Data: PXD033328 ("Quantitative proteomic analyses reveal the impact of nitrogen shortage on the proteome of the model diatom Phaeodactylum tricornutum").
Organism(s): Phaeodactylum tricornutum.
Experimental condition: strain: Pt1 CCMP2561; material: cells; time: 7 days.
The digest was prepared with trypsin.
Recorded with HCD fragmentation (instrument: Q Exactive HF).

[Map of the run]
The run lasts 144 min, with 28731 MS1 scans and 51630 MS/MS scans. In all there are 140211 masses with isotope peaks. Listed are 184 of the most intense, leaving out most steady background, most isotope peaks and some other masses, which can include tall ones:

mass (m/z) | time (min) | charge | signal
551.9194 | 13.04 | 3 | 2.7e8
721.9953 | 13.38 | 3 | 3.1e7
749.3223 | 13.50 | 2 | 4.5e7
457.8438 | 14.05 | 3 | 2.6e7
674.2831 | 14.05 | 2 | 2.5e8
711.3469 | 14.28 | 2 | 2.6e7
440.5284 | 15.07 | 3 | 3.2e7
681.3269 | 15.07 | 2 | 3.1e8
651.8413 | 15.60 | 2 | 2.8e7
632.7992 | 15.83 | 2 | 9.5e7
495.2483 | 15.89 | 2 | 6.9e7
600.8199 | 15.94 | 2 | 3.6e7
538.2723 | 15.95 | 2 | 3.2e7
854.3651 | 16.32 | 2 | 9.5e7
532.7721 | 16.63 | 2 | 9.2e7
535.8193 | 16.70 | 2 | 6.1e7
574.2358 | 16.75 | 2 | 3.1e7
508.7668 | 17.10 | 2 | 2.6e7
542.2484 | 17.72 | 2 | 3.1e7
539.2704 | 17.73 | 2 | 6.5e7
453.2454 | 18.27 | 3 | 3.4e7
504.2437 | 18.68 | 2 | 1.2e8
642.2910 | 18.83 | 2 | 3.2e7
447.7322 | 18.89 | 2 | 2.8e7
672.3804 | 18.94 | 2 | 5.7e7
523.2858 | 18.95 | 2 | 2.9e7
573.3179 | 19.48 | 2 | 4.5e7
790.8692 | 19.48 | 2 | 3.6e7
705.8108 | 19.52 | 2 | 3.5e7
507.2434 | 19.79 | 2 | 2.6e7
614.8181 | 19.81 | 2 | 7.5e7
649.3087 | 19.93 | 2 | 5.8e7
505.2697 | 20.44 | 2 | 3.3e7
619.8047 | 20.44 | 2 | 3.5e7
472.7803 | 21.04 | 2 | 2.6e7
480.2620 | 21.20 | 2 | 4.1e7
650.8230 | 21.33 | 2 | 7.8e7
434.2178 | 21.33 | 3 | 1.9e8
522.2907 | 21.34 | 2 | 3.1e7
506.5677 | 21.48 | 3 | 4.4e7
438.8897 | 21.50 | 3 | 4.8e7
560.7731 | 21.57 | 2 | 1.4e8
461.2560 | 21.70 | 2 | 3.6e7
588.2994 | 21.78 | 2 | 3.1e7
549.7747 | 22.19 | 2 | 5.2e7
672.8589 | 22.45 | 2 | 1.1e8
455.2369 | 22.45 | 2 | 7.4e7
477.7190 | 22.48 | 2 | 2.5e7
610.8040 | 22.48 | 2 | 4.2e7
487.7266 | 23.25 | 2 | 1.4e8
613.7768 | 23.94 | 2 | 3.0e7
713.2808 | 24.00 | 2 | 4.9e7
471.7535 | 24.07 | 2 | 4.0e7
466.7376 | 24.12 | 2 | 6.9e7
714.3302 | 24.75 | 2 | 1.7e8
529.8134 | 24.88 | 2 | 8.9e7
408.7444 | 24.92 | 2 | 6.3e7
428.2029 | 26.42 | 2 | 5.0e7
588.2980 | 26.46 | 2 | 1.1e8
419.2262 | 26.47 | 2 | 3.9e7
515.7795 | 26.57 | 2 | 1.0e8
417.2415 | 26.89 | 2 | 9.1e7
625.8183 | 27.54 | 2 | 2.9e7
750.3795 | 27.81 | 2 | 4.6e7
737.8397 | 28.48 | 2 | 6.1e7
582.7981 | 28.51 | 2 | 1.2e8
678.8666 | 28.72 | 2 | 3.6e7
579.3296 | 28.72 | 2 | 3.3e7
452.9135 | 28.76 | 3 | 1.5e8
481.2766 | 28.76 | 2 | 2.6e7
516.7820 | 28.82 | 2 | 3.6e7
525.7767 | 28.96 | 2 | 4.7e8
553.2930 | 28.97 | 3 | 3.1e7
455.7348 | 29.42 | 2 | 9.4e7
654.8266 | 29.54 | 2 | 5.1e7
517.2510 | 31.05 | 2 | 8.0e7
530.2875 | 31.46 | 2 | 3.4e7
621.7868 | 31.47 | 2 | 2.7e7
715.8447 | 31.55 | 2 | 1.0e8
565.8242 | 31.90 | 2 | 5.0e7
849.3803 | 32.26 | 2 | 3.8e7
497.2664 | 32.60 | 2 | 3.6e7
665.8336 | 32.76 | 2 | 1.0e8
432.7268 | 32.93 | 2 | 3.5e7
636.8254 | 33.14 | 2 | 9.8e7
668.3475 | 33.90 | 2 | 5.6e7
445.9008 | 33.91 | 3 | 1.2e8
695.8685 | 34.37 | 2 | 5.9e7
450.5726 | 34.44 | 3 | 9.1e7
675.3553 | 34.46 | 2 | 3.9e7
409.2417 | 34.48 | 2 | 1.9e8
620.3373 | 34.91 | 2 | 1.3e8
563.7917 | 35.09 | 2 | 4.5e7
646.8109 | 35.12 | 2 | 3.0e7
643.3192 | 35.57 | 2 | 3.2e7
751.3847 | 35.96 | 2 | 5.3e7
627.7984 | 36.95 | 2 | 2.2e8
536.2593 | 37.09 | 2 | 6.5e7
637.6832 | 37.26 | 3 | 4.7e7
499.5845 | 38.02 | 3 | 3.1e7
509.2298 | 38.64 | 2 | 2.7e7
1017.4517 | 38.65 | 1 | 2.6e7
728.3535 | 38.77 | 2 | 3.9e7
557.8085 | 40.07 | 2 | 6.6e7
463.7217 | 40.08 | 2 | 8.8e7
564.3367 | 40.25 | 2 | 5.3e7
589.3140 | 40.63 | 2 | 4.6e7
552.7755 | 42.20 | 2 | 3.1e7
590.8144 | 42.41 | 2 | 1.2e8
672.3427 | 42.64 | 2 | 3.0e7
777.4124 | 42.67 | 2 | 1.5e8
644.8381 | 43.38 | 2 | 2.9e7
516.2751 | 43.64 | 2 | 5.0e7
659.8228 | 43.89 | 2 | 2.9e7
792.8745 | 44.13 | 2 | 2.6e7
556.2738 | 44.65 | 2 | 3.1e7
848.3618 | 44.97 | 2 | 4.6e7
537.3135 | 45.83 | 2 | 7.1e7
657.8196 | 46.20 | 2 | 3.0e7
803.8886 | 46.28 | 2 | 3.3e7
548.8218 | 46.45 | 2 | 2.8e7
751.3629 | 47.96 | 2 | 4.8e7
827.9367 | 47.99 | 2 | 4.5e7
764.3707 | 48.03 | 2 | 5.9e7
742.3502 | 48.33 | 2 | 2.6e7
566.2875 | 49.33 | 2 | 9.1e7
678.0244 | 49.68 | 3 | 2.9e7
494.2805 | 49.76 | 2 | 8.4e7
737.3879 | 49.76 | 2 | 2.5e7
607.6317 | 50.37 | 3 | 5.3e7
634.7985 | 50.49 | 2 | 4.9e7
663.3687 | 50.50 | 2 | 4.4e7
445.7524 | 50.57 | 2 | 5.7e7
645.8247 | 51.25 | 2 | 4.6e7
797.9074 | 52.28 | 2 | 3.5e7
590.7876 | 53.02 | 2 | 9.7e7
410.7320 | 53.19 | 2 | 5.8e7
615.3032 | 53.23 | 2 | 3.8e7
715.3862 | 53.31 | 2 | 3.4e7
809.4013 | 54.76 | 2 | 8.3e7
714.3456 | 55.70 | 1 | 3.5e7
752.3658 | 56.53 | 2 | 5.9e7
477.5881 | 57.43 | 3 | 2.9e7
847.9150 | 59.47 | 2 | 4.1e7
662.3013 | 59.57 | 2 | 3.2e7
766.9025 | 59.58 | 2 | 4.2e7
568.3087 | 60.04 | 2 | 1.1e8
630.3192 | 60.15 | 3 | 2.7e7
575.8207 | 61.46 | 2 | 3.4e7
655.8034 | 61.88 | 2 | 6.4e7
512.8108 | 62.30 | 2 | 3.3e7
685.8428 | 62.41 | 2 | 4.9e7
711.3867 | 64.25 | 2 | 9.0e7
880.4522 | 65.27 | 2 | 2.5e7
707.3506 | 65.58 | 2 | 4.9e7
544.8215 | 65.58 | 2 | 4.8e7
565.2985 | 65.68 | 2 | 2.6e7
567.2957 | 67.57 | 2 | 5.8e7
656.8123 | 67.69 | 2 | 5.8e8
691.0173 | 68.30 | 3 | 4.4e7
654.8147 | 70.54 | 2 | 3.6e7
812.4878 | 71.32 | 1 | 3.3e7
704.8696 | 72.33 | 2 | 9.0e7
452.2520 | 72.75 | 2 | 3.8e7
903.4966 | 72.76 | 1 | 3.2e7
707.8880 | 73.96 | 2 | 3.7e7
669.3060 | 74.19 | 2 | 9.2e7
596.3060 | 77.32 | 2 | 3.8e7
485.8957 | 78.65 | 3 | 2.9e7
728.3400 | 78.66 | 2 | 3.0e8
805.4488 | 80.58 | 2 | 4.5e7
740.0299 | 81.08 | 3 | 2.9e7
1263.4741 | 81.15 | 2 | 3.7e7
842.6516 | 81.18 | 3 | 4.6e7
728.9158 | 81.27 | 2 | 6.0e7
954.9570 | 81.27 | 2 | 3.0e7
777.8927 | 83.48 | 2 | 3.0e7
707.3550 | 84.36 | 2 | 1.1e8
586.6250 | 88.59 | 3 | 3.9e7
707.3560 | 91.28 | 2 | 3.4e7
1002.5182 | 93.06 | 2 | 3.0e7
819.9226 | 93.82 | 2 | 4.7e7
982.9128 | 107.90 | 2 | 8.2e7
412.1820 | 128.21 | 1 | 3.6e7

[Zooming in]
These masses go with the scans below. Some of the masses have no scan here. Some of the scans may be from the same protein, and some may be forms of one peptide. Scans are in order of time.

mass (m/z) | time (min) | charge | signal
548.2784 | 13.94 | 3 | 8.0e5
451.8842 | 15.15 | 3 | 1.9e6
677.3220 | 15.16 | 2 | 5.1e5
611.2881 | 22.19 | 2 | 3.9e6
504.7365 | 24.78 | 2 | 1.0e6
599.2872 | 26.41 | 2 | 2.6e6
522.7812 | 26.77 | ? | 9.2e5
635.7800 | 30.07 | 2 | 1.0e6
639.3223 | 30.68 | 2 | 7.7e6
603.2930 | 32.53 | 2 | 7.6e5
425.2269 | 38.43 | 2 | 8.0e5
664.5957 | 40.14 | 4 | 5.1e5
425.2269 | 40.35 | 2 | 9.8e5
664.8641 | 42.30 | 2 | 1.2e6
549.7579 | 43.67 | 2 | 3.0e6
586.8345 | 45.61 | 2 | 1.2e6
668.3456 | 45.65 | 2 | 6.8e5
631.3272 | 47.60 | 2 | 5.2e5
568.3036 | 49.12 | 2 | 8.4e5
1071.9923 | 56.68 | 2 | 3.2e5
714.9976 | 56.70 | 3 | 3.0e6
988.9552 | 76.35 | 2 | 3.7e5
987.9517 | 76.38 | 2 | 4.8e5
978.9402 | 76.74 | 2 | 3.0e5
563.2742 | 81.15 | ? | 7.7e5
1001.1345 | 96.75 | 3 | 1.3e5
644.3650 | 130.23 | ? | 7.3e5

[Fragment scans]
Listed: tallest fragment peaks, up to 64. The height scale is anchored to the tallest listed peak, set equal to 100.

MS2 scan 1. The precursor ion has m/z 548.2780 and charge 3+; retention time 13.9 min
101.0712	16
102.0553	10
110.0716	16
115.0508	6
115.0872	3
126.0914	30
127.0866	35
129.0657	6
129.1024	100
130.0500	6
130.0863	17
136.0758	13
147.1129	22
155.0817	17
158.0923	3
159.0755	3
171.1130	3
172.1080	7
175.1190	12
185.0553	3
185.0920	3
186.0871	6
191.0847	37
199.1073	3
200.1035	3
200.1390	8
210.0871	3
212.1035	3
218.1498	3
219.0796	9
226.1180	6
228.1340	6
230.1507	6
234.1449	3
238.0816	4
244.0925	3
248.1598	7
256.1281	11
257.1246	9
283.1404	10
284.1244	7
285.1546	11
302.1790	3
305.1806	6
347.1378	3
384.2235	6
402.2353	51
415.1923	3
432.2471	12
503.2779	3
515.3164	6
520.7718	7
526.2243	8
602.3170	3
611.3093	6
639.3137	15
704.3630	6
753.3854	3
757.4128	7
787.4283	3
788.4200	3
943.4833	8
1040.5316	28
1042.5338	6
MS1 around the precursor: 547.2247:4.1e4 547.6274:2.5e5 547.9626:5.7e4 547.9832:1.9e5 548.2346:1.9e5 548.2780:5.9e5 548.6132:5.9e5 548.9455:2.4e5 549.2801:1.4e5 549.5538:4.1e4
Candidate sequences: {"M(ox)AQGAKPGEGGQLPGTK": "very strong, 99%"}
Protein: glutamate synthase (ferredoxin) (PHATRDRAFT_56605, B7FPU3)
Annotation:
129.10  y1-H2O
402.24  y4
191.08  a2
1040.53  y11
147.11  y1
155.08  b2-CH4SO
130.09  y1-NH3
101.07  imm(Q)
256.13  internal PGT
283.14  b3-CH4SO
102.06  imm(E)
219.08  b2
257.12  internal AQG
526.22  internal PGEGGQ
943.48  y10
520.77  y11++
284.12  internal PGE
248.16  y2
757.41  y8
384.22  y4-H2O
704.36  y15-NH3++
305.18  y3
230.15  y2-H2O
515.32  y5
244.09  internal GEG
347.14  b3

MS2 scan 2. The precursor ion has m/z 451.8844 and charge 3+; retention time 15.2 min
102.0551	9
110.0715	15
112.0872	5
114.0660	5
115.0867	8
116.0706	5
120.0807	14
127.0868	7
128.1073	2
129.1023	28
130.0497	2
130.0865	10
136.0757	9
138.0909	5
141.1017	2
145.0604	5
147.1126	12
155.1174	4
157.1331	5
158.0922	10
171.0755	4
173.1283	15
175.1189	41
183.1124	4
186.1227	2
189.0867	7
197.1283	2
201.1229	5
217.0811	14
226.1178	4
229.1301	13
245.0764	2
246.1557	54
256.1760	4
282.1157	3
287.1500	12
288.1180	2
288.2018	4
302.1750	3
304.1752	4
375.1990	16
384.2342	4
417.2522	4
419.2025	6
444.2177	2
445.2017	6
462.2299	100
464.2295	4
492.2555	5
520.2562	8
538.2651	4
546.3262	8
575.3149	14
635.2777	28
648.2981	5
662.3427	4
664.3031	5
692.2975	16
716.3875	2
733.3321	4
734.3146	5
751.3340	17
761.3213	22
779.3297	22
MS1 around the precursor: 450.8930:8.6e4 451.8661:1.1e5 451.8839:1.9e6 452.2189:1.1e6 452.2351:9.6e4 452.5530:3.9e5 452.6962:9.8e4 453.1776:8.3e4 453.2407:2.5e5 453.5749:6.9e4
Candidate sequences: {"FRDTN(deam)GSISEAR": "very strong, 99%"}
Protein: Ribosomal protein/NADH dehydrogenase domain-containing protein (PHATRDRAFT_44596, B7FUM1)
Annotation:
462.23  y4
246.16  y2
175.12  y1
635.28  b5
779.33  b7
761.32  b7-H2O
751.33  a7
692.30  b6
375.20  y3
173.13  internal SI-CO
217.08  internal DT
575.31  y5
120.08  imm(F)
229.13  y2-NH3
287.15  b2-NH3
158.09  y1-NH3
102.06  imm(E)
520.26  b4
189.09  internal DT-CO
445.20  y4-NH3
419.20  b3
201.12  internal SI
112.09  imm(R-NH3)
664.30  a6
492.26  a4
145.06  internal GS
183.11  internal SI-H2O
662.34  y6
304.18  b2
444.22  y4-H2O
288.12  internal SEA

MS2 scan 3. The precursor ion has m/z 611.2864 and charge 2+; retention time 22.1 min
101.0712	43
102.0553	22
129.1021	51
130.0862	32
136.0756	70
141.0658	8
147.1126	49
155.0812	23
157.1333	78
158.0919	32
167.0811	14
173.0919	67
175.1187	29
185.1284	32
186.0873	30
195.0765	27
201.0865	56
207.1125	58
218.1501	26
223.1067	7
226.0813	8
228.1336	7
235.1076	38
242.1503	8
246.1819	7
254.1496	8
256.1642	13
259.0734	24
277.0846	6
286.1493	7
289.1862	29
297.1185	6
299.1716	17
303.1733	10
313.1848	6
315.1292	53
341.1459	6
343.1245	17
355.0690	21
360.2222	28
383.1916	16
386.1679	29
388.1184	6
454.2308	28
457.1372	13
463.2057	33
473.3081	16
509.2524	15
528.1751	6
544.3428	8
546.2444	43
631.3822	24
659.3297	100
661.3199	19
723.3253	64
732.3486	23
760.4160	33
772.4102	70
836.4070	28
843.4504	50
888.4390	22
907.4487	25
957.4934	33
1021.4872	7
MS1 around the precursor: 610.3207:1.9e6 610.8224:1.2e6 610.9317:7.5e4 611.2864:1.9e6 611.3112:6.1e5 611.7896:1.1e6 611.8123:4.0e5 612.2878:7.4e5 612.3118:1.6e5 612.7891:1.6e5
Candidate sequences: {"AENALLM(ox)C(cam)QR": "very strong, 99%"}
Protein: Ribosomal protein/NADH dehydrogenase domain-containing protein (PHATRDRAFT_44596, B7FUM1)
Annotation:
659.33  y5-CH4SO
772.41  y6-CH4SO
173.09  a2
723.33  y5
201.09  b2
315.13  b3
843.45  y7-CH4SO
546.24  y4-CH4SO
101.07  imm(Q)
957.49  y8-CH4SO
463.21  y3
158.09  y1-NH3
386.17  b4
175.12  y1
836.41  y6
454.23  y7++
907.45  y7
102.06  imm(E)
299.17  internal NAL
303.17  y2
286.15  y2-NH3
1021.49  y8
297.12  b3-H2O
Probably mixed in: ALQM(ox)ESALAAAK, 2+, precursor 610.32. Ions: y1 147.11, b2 185.13, y2 218.15, y3 289.19, b3 313.18, y4 360.22, y5 473.31, y6 544.34, y8 760.42

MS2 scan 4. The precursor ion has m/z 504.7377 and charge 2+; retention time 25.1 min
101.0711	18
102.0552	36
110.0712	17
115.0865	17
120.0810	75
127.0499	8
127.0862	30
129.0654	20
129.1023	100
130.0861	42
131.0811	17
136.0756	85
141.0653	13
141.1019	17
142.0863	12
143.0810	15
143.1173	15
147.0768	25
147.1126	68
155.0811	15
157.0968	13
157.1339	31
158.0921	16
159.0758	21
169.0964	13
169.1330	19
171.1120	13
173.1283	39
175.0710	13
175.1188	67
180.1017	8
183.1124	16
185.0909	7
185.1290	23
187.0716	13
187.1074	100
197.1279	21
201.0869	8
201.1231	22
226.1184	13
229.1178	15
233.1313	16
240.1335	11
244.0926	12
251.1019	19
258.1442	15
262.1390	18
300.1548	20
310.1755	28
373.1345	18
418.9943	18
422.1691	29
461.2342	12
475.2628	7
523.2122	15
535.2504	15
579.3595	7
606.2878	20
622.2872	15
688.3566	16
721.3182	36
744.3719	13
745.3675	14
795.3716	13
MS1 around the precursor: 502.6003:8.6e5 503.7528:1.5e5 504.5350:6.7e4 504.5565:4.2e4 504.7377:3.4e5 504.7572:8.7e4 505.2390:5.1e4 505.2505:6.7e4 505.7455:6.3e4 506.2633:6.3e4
Candidate sequences: {"SSLDALC(cam)DK": "very strong, 98%"}
Protein: glutamate synthase (ferredoxin) (PHATRDRAFT_56605, B7FPU3)
Annotation:
129.10  y1-H2O
147.11  y1
130.09  y1-NH3
721.32  y6
422.17  y3
147.08  a2
606.29  y5
262.14  y2
535.25  y4
175.07  b2

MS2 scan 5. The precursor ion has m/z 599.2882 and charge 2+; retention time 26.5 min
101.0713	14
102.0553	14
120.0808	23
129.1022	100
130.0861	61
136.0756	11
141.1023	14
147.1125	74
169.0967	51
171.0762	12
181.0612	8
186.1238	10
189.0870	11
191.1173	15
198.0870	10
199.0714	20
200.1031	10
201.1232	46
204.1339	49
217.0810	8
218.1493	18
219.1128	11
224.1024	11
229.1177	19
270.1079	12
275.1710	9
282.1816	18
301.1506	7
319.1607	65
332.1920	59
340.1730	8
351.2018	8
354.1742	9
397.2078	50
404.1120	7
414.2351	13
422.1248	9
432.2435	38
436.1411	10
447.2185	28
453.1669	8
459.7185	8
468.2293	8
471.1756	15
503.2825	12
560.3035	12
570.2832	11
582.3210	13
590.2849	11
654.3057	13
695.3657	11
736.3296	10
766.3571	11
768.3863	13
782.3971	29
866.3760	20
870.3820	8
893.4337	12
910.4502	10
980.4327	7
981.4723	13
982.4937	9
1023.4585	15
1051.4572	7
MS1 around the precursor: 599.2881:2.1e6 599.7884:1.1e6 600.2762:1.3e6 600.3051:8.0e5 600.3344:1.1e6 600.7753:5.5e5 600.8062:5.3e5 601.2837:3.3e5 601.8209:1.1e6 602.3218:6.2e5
Candidate sequences: {"DLVNEDYTTK": "weak, 55%"}
Protein: glutamate synthase (ferredoxin) (PHATRDRAFT_56605, B7FPU3), if the peptide is right
Annotation:
129.10  y1-H2O
147.11  y1
130.09  y1-NH3
201.12  a2
229.12  b2
1023.46  a9
102.06  imm(E)
136.08  imm(Y)
590.28  parent-H2O++
870.38  y7
1051.46  b9

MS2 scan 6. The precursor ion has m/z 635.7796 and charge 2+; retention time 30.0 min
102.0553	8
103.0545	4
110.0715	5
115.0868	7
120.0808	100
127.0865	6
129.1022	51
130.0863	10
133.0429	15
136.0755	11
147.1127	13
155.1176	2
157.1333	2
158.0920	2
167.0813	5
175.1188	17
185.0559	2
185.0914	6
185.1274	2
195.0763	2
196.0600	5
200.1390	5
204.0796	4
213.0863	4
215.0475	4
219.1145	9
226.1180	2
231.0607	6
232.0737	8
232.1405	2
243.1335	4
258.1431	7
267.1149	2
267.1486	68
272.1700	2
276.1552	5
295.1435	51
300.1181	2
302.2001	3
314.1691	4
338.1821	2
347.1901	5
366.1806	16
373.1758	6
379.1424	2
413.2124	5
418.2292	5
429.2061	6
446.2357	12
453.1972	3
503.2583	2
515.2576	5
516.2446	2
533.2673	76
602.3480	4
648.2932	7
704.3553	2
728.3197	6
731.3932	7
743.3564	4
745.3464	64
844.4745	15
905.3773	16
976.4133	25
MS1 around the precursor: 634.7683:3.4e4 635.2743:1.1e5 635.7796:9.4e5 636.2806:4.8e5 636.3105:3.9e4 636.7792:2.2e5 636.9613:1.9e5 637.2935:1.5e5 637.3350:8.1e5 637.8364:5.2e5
Candidate sequences: {"FFAC(cam)PDSPSSR": "very strong, 99%"}
Protein: Ribosomal protein/NADH dehydrogenase domain-containing protein (PHATRDRAFT_44596, B7FUM1)
Annotation:
120.08  imm(F)
533.27  y5
267.15  a2
745.35  y7
295.14  b2
976.41  y9
175.12  y1
905.38  y8
366.18  b3
133.04  imm(C(cam))
446.24  y4
219.11  internal FA
232.07  internal AC(cam)
648.29  y6
728.32  y7-NH3
185.09  internal SP
429.21  y4-NH3
373.18  y7++
515.26  y5-H2O
167.08  internal SP-H2O
213.09  internal PD
204.08  internal AC(cam)-CO
158.09  y1-NH3
379.14  internal FAC(cam)
300.12  internal PDS
338.18  a3
516.24  y5-NH3

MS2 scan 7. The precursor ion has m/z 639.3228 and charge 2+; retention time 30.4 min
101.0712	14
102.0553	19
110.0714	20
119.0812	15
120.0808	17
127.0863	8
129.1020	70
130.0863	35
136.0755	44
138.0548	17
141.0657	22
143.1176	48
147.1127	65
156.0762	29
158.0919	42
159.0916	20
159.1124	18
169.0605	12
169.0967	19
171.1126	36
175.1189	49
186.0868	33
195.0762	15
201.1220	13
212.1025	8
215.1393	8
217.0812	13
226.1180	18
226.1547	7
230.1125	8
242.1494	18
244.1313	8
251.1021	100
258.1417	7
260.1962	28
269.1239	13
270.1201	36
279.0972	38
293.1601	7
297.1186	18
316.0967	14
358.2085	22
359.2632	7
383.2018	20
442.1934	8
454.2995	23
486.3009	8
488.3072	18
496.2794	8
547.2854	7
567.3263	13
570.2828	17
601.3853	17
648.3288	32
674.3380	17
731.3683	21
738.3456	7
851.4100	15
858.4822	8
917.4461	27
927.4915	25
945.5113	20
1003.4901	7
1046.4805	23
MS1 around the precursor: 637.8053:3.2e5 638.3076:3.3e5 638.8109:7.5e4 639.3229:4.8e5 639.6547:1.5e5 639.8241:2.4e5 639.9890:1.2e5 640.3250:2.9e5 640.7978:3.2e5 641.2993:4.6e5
Candidate sequences: {"NAM(ox)SEQLEVIK": "very strong, 99%"}
Protein: Ribosomal protein/NADH dehydrogenase domain-containing protein (PHATRDRAFT_44596, B7FUM1)
Annotation:
129.10  y1-H2O
147.11  y1
158.09  a2
130.09  y1-NH3
186.09  b2
260.20  y2
945.51  y8
102.06  imm(E)
488.31  y4
601.39  y5
101.07  imm(Q)
316.10  b3-NH3
269.12  b3-CH4SO
169.06  b2-NH3
858.48  y7
359.26  y3

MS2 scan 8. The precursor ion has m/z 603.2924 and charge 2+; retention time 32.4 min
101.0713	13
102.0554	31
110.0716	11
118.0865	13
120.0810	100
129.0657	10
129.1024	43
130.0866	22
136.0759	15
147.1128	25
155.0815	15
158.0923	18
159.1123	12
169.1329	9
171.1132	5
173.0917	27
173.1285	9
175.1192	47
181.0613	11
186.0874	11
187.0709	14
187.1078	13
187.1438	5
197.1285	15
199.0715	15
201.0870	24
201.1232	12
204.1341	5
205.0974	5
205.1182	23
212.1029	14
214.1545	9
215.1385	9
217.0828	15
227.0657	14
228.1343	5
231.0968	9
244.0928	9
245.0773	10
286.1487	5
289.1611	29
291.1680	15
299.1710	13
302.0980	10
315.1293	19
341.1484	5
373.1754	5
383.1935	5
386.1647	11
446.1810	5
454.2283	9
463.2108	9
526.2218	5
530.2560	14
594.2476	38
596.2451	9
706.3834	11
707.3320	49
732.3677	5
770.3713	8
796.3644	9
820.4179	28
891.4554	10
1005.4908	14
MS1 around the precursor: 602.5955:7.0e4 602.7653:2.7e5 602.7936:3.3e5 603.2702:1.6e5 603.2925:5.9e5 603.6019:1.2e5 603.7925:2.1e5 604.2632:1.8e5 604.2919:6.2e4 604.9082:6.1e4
Relative to scan 3, this peptide measures about 15.99 Da lighter. Shared peaks include that scan's b2, b3, b4, y1 and y3. Moved by the same mass: scan 3's y5 to 707.33, y6 to 820.42, y7 to 891.46, y8 to 1005.49.
Candidate sequences: {"AENALLMC(cam)QR": "very strong, 99%"}
Protein: Ribosomal protein/NADH dehydrogenase domain-containing protein (PHATRDRAFT_44596, B7FUM1)
Annotation:
707.33  y5
175.12  y1
594.25  y4
102.06  imm(E)
820.42  y6
173.09  a2
201.09  b2
315.13  b3
158.09  y1-NH3
1005.49  y8
299.17  internal NAL
101.07  imm(Q)
386.16  b4
891.46  y7
463.21  y3
286.15  y2-NH3
446.18  y3-NH3

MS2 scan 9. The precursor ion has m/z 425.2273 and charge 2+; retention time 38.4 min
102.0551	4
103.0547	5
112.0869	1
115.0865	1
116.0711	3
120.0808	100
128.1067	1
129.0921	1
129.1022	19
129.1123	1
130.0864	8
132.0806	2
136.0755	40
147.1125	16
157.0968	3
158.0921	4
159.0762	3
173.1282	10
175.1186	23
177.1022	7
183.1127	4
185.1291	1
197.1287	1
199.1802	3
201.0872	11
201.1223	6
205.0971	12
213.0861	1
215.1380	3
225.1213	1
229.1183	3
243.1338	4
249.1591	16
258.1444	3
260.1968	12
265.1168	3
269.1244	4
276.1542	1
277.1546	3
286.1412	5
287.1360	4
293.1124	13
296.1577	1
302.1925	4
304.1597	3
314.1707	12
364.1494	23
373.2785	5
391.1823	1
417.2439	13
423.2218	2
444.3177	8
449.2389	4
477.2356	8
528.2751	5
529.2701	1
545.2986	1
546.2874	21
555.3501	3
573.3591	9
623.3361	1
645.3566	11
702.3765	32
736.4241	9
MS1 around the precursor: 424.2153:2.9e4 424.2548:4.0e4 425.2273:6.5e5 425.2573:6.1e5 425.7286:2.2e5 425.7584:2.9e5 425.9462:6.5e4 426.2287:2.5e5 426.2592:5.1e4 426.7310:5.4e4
Candidate sequences: {"FGVELER": "very strong, 99%"}
Protein: glutamate synthase (ferredoxin) (PHATRDRAFT_56605, B7FPU3)
Annotation:
120.08  imm(F)
702.38  y6
175.12  y1
546.29  b5
129.10  internal GV-CO
417.24  y3
205.10  b2
645.36  y5
177.10  a2
201.12  internal VE-CO
528.28  b5-H2O
286.14  internal GVE
287.14  y2-NH3
102.06  imm(E)
158.09  y1-NH3
243.13  internal EL
157.10  internal GV
215.14  internal EL-CO
229.12  internal VE
129.11  imm(R)
112.09  imm(R-NH3)
225.12  internal EL-H2O

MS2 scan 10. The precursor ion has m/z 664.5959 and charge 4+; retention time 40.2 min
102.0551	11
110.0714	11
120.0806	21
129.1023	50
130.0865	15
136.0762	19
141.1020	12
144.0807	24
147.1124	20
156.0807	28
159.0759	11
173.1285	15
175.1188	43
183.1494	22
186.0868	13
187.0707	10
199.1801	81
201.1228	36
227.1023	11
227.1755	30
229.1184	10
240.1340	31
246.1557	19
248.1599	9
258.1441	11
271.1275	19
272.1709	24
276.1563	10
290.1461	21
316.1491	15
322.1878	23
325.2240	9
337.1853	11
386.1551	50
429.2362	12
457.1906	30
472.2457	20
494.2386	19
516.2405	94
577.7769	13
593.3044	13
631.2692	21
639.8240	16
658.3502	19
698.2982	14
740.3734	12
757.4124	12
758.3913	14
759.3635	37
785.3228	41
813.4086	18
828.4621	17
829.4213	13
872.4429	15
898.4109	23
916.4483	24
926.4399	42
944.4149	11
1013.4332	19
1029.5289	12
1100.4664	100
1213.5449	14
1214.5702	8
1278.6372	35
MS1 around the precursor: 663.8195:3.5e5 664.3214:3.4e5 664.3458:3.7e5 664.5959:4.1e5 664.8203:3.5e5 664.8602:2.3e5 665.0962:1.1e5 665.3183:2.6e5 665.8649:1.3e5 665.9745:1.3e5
Candidate sequences: unknown
A peptide near this m/z would explain some peaks: ILSDISC(cam)EAYR, 2+, precursor 663.82. Ions: y1 175.12, b2 227.18, b4 429.24, y6 785.32, y7 898.41, y8 1013.43, y9 1100.47, y10 1213.54

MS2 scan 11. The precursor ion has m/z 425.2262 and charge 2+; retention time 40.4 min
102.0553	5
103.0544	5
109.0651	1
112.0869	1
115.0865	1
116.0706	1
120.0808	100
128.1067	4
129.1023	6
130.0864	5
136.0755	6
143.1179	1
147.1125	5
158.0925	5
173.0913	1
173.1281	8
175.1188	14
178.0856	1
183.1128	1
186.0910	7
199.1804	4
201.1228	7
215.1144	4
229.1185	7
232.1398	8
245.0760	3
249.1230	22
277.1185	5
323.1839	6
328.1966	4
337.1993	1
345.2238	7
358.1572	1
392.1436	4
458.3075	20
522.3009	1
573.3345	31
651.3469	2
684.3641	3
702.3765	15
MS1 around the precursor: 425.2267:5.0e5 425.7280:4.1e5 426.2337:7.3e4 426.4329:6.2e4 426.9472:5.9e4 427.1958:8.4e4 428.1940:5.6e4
Candidate sequences: {"FEDLIGR": "very strong, 99%"}
Protein: glutamate synthase (ferredoxin) (PHATRDRAFT_56605, B7FPU3)
Annotation:
120.08  imm(F)
573.33  y5
249.12  a2
458.31  y4
702.38  y6
175.12  y1
232.14  y2
229.12  internal DL
201.12  internal DL-CO
345.22  y3
277.12  b2
102.06  imm(E)
158.09  y1-NH3
215.11  y2-NH3
328.20  y3-NH3
392.14  b3
245.08  internal ED
684.36  y6-H2O
112.09  imm(R-NH3)
358.16  internal EDL

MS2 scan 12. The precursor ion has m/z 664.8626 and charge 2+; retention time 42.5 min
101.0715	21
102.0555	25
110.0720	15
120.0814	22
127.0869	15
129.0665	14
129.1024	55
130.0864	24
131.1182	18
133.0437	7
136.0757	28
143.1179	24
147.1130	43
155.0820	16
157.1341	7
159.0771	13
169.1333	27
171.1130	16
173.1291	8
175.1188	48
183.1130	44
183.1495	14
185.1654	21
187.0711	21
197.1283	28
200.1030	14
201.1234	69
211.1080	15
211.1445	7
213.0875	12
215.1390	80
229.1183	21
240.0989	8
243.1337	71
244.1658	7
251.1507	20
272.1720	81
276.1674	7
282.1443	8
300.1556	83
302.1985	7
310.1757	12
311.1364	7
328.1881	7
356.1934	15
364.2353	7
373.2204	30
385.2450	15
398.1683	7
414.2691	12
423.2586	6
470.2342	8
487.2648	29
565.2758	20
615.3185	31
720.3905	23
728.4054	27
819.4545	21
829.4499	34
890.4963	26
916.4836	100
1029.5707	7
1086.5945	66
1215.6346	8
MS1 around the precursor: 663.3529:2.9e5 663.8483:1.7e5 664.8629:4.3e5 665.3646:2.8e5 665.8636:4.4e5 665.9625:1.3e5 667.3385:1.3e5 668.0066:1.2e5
Candidate sequences: {"NAGPVAVTIETTR": "moderate, 75%"}
Protein: Uncharacterized protein (PHATRDRAFT_50236, B7GDE6), if the peptide is right
Annotation:
175.12  y1
890.50  y8
102.06  imm(E)
720.39  y6
819.45  y7
276.17  y2

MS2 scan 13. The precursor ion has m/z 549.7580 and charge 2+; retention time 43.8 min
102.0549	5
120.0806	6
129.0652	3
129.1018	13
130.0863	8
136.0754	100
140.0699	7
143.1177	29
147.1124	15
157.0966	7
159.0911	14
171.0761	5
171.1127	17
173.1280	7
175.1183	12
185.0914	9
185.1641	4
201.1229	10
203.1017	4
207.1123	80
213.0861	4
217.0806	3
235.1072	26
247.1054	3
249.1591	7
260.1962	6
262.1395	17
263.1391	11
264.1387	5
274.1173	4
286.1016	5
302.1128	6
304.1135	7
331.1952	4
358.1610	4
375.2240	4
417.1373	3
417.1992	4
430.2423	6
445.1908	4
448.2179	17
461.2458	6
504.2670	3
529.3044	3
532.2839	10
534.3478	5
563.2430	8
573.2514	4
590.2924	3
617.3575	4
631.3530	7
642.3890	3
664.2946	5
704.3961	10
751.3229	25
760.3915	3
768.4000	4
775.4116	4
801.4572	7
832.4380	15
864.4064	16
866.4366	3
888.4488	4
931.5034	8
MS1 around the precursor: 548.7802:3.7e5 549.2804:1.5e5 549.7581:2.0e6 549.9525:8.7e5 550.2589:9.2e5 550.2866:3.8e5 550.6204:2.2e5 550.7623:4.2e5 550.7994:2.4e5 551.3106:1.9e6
Candidate sequences: {"AYLSTDWDK": "very strong, 99%"}
Protein: Ribosomal protein/NADH dehydrogenase domain-containing protein (PHATRDRAFT_44596, B7FUM1)
Annotation:
136.08  imm(Y)
207.11  a2
235.11  b2
751.32  y6
448.22  y3
262.14  y2
864.41  y7
147.11  y1
159.09  imm(W)
129.10  y1-H2O
201.12  internal LS
130.09  y1-NH3
563.24  y4
304.11  internal STD
173.13  internal LS-CO
302.11  internal DW
664.29  y5
286.10  internal STD-H2O
274.12  internal DW-CO
417.20  internal LSTD
217.08  internal TD
417.14  internal DWD

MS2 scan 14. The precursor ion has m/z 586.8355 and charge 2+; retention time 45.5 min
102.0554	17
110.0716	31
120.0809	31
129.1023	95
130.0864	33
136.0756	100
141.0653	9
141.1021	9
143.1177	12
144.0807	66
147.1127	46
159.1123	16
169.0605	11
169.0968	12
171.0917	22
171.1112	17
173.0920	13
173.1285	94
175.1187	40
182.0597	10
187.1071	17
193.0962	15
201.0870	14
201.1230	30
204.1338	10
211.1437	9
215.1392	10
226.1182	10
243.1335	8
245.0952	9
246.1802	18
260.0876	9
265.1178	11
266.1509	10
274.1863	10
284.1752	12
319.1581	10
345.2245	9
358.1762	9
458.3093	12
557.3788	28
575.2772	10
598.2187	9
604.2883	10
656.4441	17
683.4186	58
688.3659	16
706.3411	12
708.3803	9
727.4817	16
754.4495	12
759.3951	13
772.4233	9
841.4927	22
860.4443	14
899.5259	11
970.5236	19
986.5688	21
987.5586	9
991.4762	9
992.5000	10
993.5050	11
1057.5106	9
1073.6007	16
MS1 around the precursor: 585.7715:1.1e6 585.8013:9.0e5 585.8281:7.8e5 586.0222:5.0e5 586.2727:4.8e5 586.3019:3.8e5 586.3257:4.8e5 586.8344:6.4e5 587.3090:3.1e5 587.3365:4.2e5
Candidate sequences: {"SIESAPLANIR via the M+2 peak": "strong, 90%"}
Protein: glutamate synthase (ferredoxin) (PHATRDRAFT_56605, B7FPU3)
Annotation:
173.13  a2
683.42  y6
175.12  y1
201.12  b2
841.49  y8
970.52  y9
102.06  imm(E)
754.45  y7

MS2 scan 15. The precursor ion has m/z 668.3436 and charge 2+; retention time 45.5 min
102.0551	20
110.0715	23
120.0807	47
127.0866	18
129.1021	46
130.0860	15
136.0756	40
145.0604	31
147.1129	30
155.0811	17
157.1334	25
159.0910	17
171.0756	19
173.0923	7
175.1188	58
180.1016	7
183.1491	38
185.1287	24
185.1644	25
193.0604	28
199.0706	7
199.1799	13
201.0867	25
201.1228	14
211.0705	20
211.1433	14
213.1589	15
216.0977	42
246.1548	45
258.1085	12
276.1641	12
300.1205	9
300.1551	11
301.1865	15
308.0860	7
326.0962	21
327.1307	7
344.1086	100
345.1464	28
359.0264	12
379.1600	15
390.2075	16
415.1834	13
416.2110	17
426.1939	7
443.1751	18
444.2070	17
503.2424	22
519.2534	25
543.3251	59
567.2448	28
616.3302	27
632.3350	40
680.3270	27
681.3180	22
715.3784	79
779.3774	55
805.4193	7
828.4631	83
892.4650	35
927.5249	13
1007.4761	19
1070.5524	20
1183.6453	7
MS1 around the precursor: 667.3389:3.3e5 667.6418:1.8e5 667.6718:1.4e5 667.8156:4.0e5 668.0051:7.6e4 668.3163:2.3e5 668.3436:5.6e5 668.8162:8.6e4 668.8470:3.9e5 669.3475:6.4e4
Candidate sequences: {"SGAEVLVLSDM(ox)AK": "very strong, 99%"}
Protein: glutamate synthase (ferredoxin) (PHATRDRAFT_56605, B7FPU3)
Annotation:
129.10  y1-H2O
216.10  b3
145.06  b2
147.11  y1
567.24  y5
680.33  y6
616.33  y6-CH4SO
503.24  y5-CH4SO
102.06  imm(E)
416.21  a5
444.21  b5
390.21  y7++
130.09  y1-NH3
301.19  y3-CH4SO
201.12  y2-NH3
327.13  b4-H2O
426.19  b5-H2O

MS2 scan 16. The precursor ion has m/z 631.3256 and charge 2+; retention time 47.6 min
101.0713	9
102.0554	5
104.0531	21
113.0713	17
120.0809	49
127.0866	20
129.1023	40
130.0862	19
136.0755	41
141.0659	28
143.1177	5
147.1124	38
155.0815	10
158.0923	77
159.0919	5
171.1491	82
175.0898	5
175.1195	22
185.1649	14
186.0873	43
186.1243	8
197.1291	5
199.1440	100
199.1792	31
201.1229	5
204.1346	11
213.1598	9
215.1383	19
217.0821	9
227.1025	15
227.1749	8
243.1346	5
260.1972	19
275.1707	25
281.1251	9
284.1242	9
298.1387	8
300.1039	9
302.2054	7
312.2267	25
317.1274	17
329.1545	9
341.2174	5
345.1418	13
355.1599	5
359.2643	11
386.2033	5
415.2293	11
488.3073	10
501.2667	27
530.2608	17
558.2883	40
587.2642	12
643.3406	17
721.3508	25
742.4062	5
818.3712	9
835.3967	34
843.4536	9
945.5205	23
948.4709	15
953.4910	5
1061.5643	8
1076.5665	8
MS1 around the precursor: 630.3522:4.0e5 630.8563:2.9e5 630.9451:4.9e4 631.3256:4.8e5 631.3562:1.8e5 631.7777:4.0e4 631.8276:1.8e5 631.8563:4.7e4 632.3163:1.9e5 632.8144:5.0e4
Relative to scan 7, the neutral mass is about 15.99 Da lighter. The peaks in common include that scan's b2, y1, y2, y3, y4 and y8.
Candidate sequences: {"NAMSEQLEVIK": "very strong, 99%"}
Protein: Ribosomal protein/NADH dehydrogenase domain-containing protein (PHATRDRAFT_44596, B7FUM1)
Annotation:
158.09  a2
186.09  b2
129.10  y1-H2O
147.11  y1
945.52  y8
104.05  imm(M)
130.09  y1-NH3
260.20  y2
317.13  b3
345.14  internal SEQ
359.26  y3
488.31  y4
101.07  imm(Q)
300.10  b3-NH3
1076.57  y9
102.06  imm(E)
Probably mixed in: VVLINYGPEAGK, 2+, precursor 630.35. Ions: b2 199.14, y2 204.13, y3 275.17, b3 312.23, y5 501.27, y6 558.29, y7 721.35, y8 835.40, y9 948.47, y10 1061.56

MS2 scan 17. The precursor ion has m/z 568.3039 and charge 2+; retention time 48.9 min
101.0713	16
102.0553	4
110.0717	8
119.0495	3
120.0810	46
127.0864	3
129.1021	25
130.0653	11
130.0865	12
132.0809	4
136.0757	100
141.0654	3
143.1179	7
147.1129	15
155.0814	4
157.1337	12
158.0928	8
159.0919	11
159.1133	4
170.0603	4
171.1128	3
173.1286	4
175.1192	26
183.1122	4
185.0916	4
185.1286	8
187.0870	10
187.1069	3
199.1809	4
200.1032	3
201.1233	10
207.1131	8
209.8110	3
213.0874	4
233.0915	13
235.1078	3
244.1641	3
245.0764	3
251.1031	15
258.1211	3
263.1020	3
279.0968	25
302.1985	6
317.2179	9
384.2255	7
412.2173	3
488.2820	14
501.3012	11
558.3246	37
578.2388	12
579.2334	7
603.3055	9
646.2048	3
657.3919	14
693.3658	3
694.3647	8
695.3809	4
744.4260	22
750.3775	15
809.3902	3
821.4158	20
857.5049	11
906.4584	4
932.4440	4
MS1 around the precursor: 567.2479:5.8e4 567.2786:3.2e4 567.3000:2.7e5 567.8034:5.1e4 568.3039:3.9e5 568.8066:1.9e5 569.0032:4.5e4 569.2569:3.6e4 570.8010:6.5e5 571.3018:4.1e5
Candidate sequences: {"YDLSVGPSGLK": "very strong, 99%"}
Protein: glutamate synthase (ferredoxin) (PHATRDRAFT_56605, B7FPU3)
Annotation:
136.08  imm(Y)
558.32  y6
279.10  b2
129.10  y1-H2O
744.43  y8
251.10  a2
147.11  y1
657.39  y7
130.09  y1-NH3
857.50  y9
501.30  y5
317.22  y3

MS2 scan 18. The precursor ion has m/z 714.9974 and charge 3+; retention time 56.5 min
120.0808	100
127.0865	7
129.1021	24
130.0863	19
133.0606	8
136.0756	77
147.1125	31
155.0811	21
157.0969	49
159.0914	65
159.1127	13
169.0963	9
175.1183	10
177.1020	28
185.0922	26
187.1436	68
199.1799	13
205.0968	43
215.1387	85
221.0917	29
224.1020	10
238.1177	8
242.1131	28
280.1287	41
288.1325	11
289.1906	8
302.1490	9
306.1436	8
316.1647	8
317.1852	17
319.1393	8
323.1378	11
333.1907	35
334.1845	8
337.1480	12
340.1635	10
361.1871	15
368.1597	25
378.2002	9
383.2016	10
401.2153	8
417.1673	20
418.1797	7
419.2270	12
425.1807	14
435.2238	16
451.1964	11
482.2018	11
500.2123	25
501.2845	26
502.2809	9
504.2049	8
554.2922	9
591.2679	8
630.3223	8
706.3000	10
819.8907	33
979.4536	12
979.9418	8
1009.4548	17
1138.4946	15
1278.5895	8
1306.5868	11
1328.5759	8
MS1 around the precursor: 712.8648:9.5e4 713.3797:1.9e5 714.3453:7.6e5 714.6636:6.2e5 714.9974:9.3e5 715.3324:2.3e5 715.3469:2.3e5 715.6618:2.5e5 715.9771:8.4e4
Candidate sequences: {"SPGFDPERPGLDEDEPAWK via the M+1 peak": "strong, 90%"}
Protein: Ribosomal protein/NADH dehydrogenase domain-containing protein (PHATRDRAFT_44596, B7FUM1)
Annotation:
120.08  imm(F)
159.09  imm(W)
157.10  a2
333.19  y2
819.89  y14++
147.11  y1
242.11  b3
501.28  y4
185.09  b2
129.10  y1-H2O
130.09  y1-NH3
979.45  y17++
224.10  b3-H2O
383.20  internal PER
302.15  internal PGF
504.20  b5
630.32  y5
316.16  y2-NH3

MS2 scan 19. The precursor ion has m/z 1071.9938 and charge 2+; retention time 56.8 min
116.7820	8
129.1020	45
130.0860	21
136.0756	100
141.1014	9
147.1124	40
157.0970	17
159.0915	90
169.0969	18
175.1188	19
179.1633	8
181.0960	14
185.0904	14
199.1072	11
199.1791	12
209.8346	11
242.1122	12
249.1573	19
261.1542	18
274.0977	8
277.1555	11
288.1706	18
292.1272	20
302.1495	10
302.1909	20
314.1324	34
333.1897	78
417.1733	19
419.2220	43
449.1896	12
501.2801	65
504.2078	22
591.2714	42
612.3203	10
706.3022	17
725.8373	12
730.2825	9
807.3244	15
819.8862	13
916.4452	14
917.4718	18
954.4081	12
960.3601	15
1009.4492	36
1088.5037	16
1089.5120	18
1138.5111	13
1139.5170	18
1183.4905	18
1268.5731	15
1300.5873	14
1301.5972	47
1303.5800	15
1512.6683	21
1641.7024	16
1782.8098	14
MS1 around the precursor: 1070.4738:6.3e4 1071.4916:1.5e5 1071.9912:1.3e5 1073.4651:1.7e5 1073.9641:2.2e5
Candidate sequences: {"SPGFDPERPGLDEDEPAWK via the M+1 peak": "strong, 90%"}
Protein: Ribosomal protein/NADH dehydrogenase domain-containing protein (PHATRDRAFT_44596, B7FUM1)
Annotation:
159.09  imm(W)
333.19  y2
501.28  y4
129.10  y1-H2O
147.11  y1
504.21  b5
1512.67  b14
130.09  y1-NH3
417.17  internal PGFD
157.10  a2
1641.70  b15
1268.57  b12
185.09  b2
819.89  y14++
242.11  b3
302.15  internal PGF
612.32  y5-H2O

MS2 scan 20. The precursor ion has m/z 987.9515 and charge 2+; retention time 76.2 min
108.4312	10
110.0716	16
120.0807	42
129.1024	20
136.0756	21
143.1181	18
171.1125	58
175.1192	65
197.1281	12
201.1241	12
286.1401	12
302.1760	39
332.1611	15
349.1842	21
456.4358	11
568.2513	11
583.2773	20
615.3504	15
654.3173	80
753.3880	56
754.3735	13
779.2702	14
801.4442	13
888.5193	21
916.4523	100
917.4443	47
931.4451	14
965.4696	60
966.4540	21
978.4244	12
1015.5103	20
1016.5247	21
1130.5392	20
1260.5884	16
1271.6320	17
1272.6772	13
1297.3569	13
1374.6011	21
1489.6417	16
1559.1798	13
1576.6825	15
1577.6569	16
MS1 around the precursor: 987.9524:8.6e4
Candidate sequences: {"LGLDSDDEDVYVASFSSR": "very strong, 99%"}
Protein: glutamate synthase (ferredoxin) (PHATRDRAFT_56605, B7FPU3)
Annotation:
916.45  y8
654.32  y6
175.12  y1
171.11  b2
753.39  y7
120.08  imm(F)
136.08  imm(Y)
349.18  y3
1374.60  y12
1130.54  y10
1015.51  y9
583.28  y5
143.12  a2
1489.64  y13
332.16  y3-NH3
1576.68  y14
286.14  internal GLD

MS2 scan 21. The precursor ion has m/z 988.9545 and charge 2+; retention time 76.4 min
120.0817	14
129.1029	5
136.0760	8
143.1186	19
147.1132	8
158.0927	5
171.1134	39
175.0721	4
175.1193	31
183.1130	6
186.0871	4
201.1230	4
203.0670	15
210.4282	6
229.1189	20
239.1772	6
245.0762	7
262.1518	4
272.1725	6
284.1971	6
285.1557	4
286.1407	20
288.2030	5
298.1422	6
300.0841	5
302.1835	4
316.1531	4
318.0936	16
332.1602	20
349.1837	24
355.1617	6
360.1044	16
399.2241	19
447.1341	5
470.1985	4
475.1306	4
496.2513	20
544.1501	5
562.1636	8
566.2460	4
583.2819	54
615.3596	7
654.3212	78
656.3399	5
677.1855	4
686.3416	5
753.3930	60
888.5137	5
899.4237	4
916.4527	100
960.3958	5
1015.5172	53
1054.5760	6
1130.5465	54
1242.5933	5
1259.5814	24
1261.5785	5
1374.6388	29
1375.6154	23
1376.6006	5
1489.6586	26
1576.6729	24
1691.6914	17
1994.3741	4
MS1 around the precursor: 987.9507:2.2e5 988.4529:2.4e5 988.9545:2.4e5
Candidate sequences: {"LGLDSDDEDVYVASFSSR via the M+2 peak": "very strong, 99%"}
Protein: glutamate synthase (ferredoxin) (PHATRDRAFT_56605, B7FPU3)
Annotation:
916.45  y8
654.32  y6
753.39  y7
1130.55  y10
583.28  y5
1015.52  y9
171.11  b2
175.12  y1
1374.64  y12
1489.66  y13
1259.58  y11
1576.67  y14
349.18  y3
229.12  internal LD
496.25  y4
286.14  internal GLD
332.16  y3-NH3
399.22  b4
143.12  a2
1691.69  y15
360.10  internal DDE
318.09  internal DSD
203.07  internal DS
120.08  imm(F)
136.08  imm(Y)
245.08  internal DE
284.20  b3
298.14  internal LDS-H2O
158.09  y1-NH3
960.40  b9
300.08  internal DSD-H2O
447.13  internal SDDE
899.42  y8-NH3
201.12  internal LD-CO
475.13  internal DDED
262.15  y2
175.07  internal SS
316.15  internal LDS

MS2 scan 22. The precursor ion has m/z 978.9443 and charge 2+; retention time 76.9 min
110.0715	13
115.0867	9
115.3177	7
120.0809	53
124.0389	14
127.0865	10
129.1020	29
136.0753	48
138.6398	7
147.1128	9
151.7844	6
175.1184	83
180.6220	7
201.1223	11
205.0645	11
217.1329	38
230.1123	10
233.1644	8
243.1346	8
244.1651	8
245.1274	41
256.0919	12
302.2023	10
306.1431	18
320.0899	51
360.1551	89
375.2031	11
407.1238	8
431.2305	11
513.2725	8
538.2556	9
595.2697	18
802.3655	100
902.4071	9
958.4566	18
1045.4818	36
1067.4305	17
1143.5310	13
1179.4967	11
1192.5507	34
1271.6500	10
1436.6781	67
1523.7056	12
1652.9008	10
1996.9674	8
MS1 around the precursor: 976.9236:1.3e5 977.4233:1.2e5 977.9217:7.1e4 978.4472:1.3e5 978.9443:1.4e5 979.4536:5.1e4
Candidate sequences: {"GM(ox)DLSPFFSGVPNTAEDR via the M+1 peak": "very strong, 99%"}
Protein: glutamate synthase (ferredoxin) (PHATRDRAFT_56605, B7FPU3)
Annotation:
802.37  y7
175.12  y1
1436.68  y13
120.08  imm(F)
320.09  b3
245.13  internal PF
217.13  internal PF-CO
1045.48  y10
1192.55  y11
958.46  y9
1523.71  y14
256.09  b3-CH4SO
205.06  b2
201.12  internal LS

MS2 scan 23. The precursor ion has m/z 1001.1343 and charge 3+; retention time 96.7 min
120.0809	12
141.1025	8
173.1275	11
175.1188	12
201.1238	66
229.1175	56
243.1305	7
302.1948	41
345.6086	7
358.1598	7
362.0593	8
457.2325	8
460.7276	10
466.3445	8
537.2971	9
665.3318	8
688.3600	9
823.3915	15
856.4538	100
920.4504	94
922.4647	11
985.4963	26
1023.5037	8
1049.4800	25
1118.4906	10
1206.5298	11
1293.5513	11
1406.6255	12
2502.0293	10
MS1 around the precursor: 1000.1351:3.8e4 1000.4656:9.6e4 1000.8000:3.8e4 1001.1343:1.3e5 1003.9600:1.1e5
Candidate sequences: {"DLLDFESDRDSISIEDVEPASEIM(ox)TR via the M+3 peak": "strong, 90%"}
Protein: glutamate synthase (ferredoxin) (PHATRDRAFT_56605, B7FPU3)
Annotation:
856.45  y8-CH4SO
920.45  y8
201.12  a2
229.12  b2
985.50  y9-CH4SO
1049.48  y9
823.39  y7
1406.63  b12
175.12  y1
120.08  imm(F)
1206.53  b10
1293.55  b11
460.73  y8++
688.36  y6-CH4SO
1023.50  y18-H2O++
457.23  b4
665.33  y5
358.16  internal IED

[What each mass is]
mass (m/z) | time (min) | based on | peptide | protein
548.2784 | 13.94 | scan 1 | M(ox)AQGAKPGEGGQLPGTK | glutamate synthase (ferredoxin) (B7FPU3)
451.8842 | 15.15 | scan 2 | FRDTN(deam)GSISEAR | Ribosomal protein/NADH dehydrogenase domain-containing protein (B7FUM1)
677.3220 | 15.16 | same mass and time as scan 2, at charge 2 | FRDTN(deam)GSISEAR | Ribosomal protein/NADH dehydrogenase domain-containing protein (B7FUM1)
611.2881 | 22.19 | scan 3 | AENALLM(ox)C(cam)QR | Ribosomal protein/NADH dehydrogenase domain-containing protein (B7FUM1)
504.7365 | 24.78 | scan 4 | SSLDALC(cam)DK | glutamate synthase (ferredoxin) (B7FPU3)
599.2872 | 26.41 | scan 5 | DLVNEDYTTK (uncertain) | glutamate synthase (ferredoxin) (B7FPU3), if the peptide is right
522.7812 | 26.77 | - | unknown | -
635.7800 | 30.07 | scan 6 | FFAC(cam)PDSPSSR | Ribosomal protein/NADH dehydrogenase domain-containing protein (B7FUM1)
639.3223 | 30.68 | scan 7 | NAM(ox)SEQLEVIK | Ribosomal protein/NADH dehydrogenase domain-containing protein (B7FUM1)
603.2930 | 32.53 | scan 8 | AENALLMC(cam)QR | Ribosomal protein/NADH dehydrogenase domain-containing protein (B7FUM1)
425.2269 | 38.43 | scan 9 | FGVELER | glutamate synthase (ferredoxin) (B7FPU3)
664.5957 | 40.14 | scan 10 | unknown | -
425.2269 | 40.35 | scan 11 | FEDLIGR | glutamate synthase (ferredoxin) (B7FPU3)
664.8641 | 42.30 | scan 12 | NAGPVAVTIETTR (uncertain) | Uncharacterized protein (B7GDE6), if the peptide is right
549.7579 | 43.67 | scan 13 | AYLSTDWDK | Ribosomal protein/NADH dehydrogenase domain-containing protein (B7FUM1)
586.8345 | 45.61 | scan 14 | SIESAPLANIR via the M+2 peak | glutamate synthase (ferredoxin) (B7FPU3)
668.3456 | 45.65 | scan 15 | SGAEVLVLSDM(ox)AK | glutamate synthase (ferredoxin) (B7FPU3)
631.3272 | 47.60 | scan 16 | NAMSEQLEVIK | Ribosomal protein/NADH dehydrogenase domain-containing protein (B7FUM1)
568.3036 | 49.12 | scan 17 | YDLSVGPSGLK | glutamate synthase (ferredoxin) (B7FPU3)
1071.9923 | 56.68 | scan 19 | SPGFDPERPGLDEDEPAWK via the M+1 peak | Ribosomal protein/NADH dehydrogenase domain-containing protein (B7FUM1)
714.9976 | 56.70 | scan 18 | SPGFDPERPGLDEDEPAWK via the M+1 peak | Ribosomal protein/NADH dehydrogenase domain-containing protein (B7FUM1)
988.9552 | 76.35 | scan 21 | LGLDSDDEDVYVASFSSR via the M+2 peak | glutamate synthase (ferredoxin) (B7FPU3)
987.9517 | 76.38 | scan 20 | LGLDSDDEDVYVASFSSR | glutamate synthase (ferredoxin) (B7FPU3)
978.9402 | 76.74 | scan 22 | GM(ox)DLSPFFSGVPNTAEDR via the M+1 peak | glutamate synthase (ferredoxin) (B7FPU3)
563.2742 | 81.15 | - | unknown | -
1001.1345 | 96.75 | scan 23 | DLLDFESDRDSISIEDVEPASEIM(ox)TR via the M+3 peak | glutamate synthase (ferredoxin) (B7FPU3)
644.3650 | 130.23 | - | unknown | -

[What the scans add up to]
- Scans 1, 4, 9, 11, 14, 15, 17, 20, 21, 22 and 23: 10 peptides of glutamate synthase (ferredoxin) (PHATRDRAFT_56605, B7FPU3). These scans cover residues 247-271, 692-711, 718-730, 968-1004, 1102-1118, 1328-1334 and 1353-1370 of its 1697 residues. Scan 5 may belong here too.
- Scans 2, 3, 6, 7, 8, 13, 16, 18 and 19: 6 peptides of Ribosomal protein/NADH dehydrogenase domain-containing protein (PHATRDRAFT_44596, B7FUM1). These scans cover residues 16-26, 81-92, 98-106, 114-132, 149-159 and 169-178 of its 262 residues.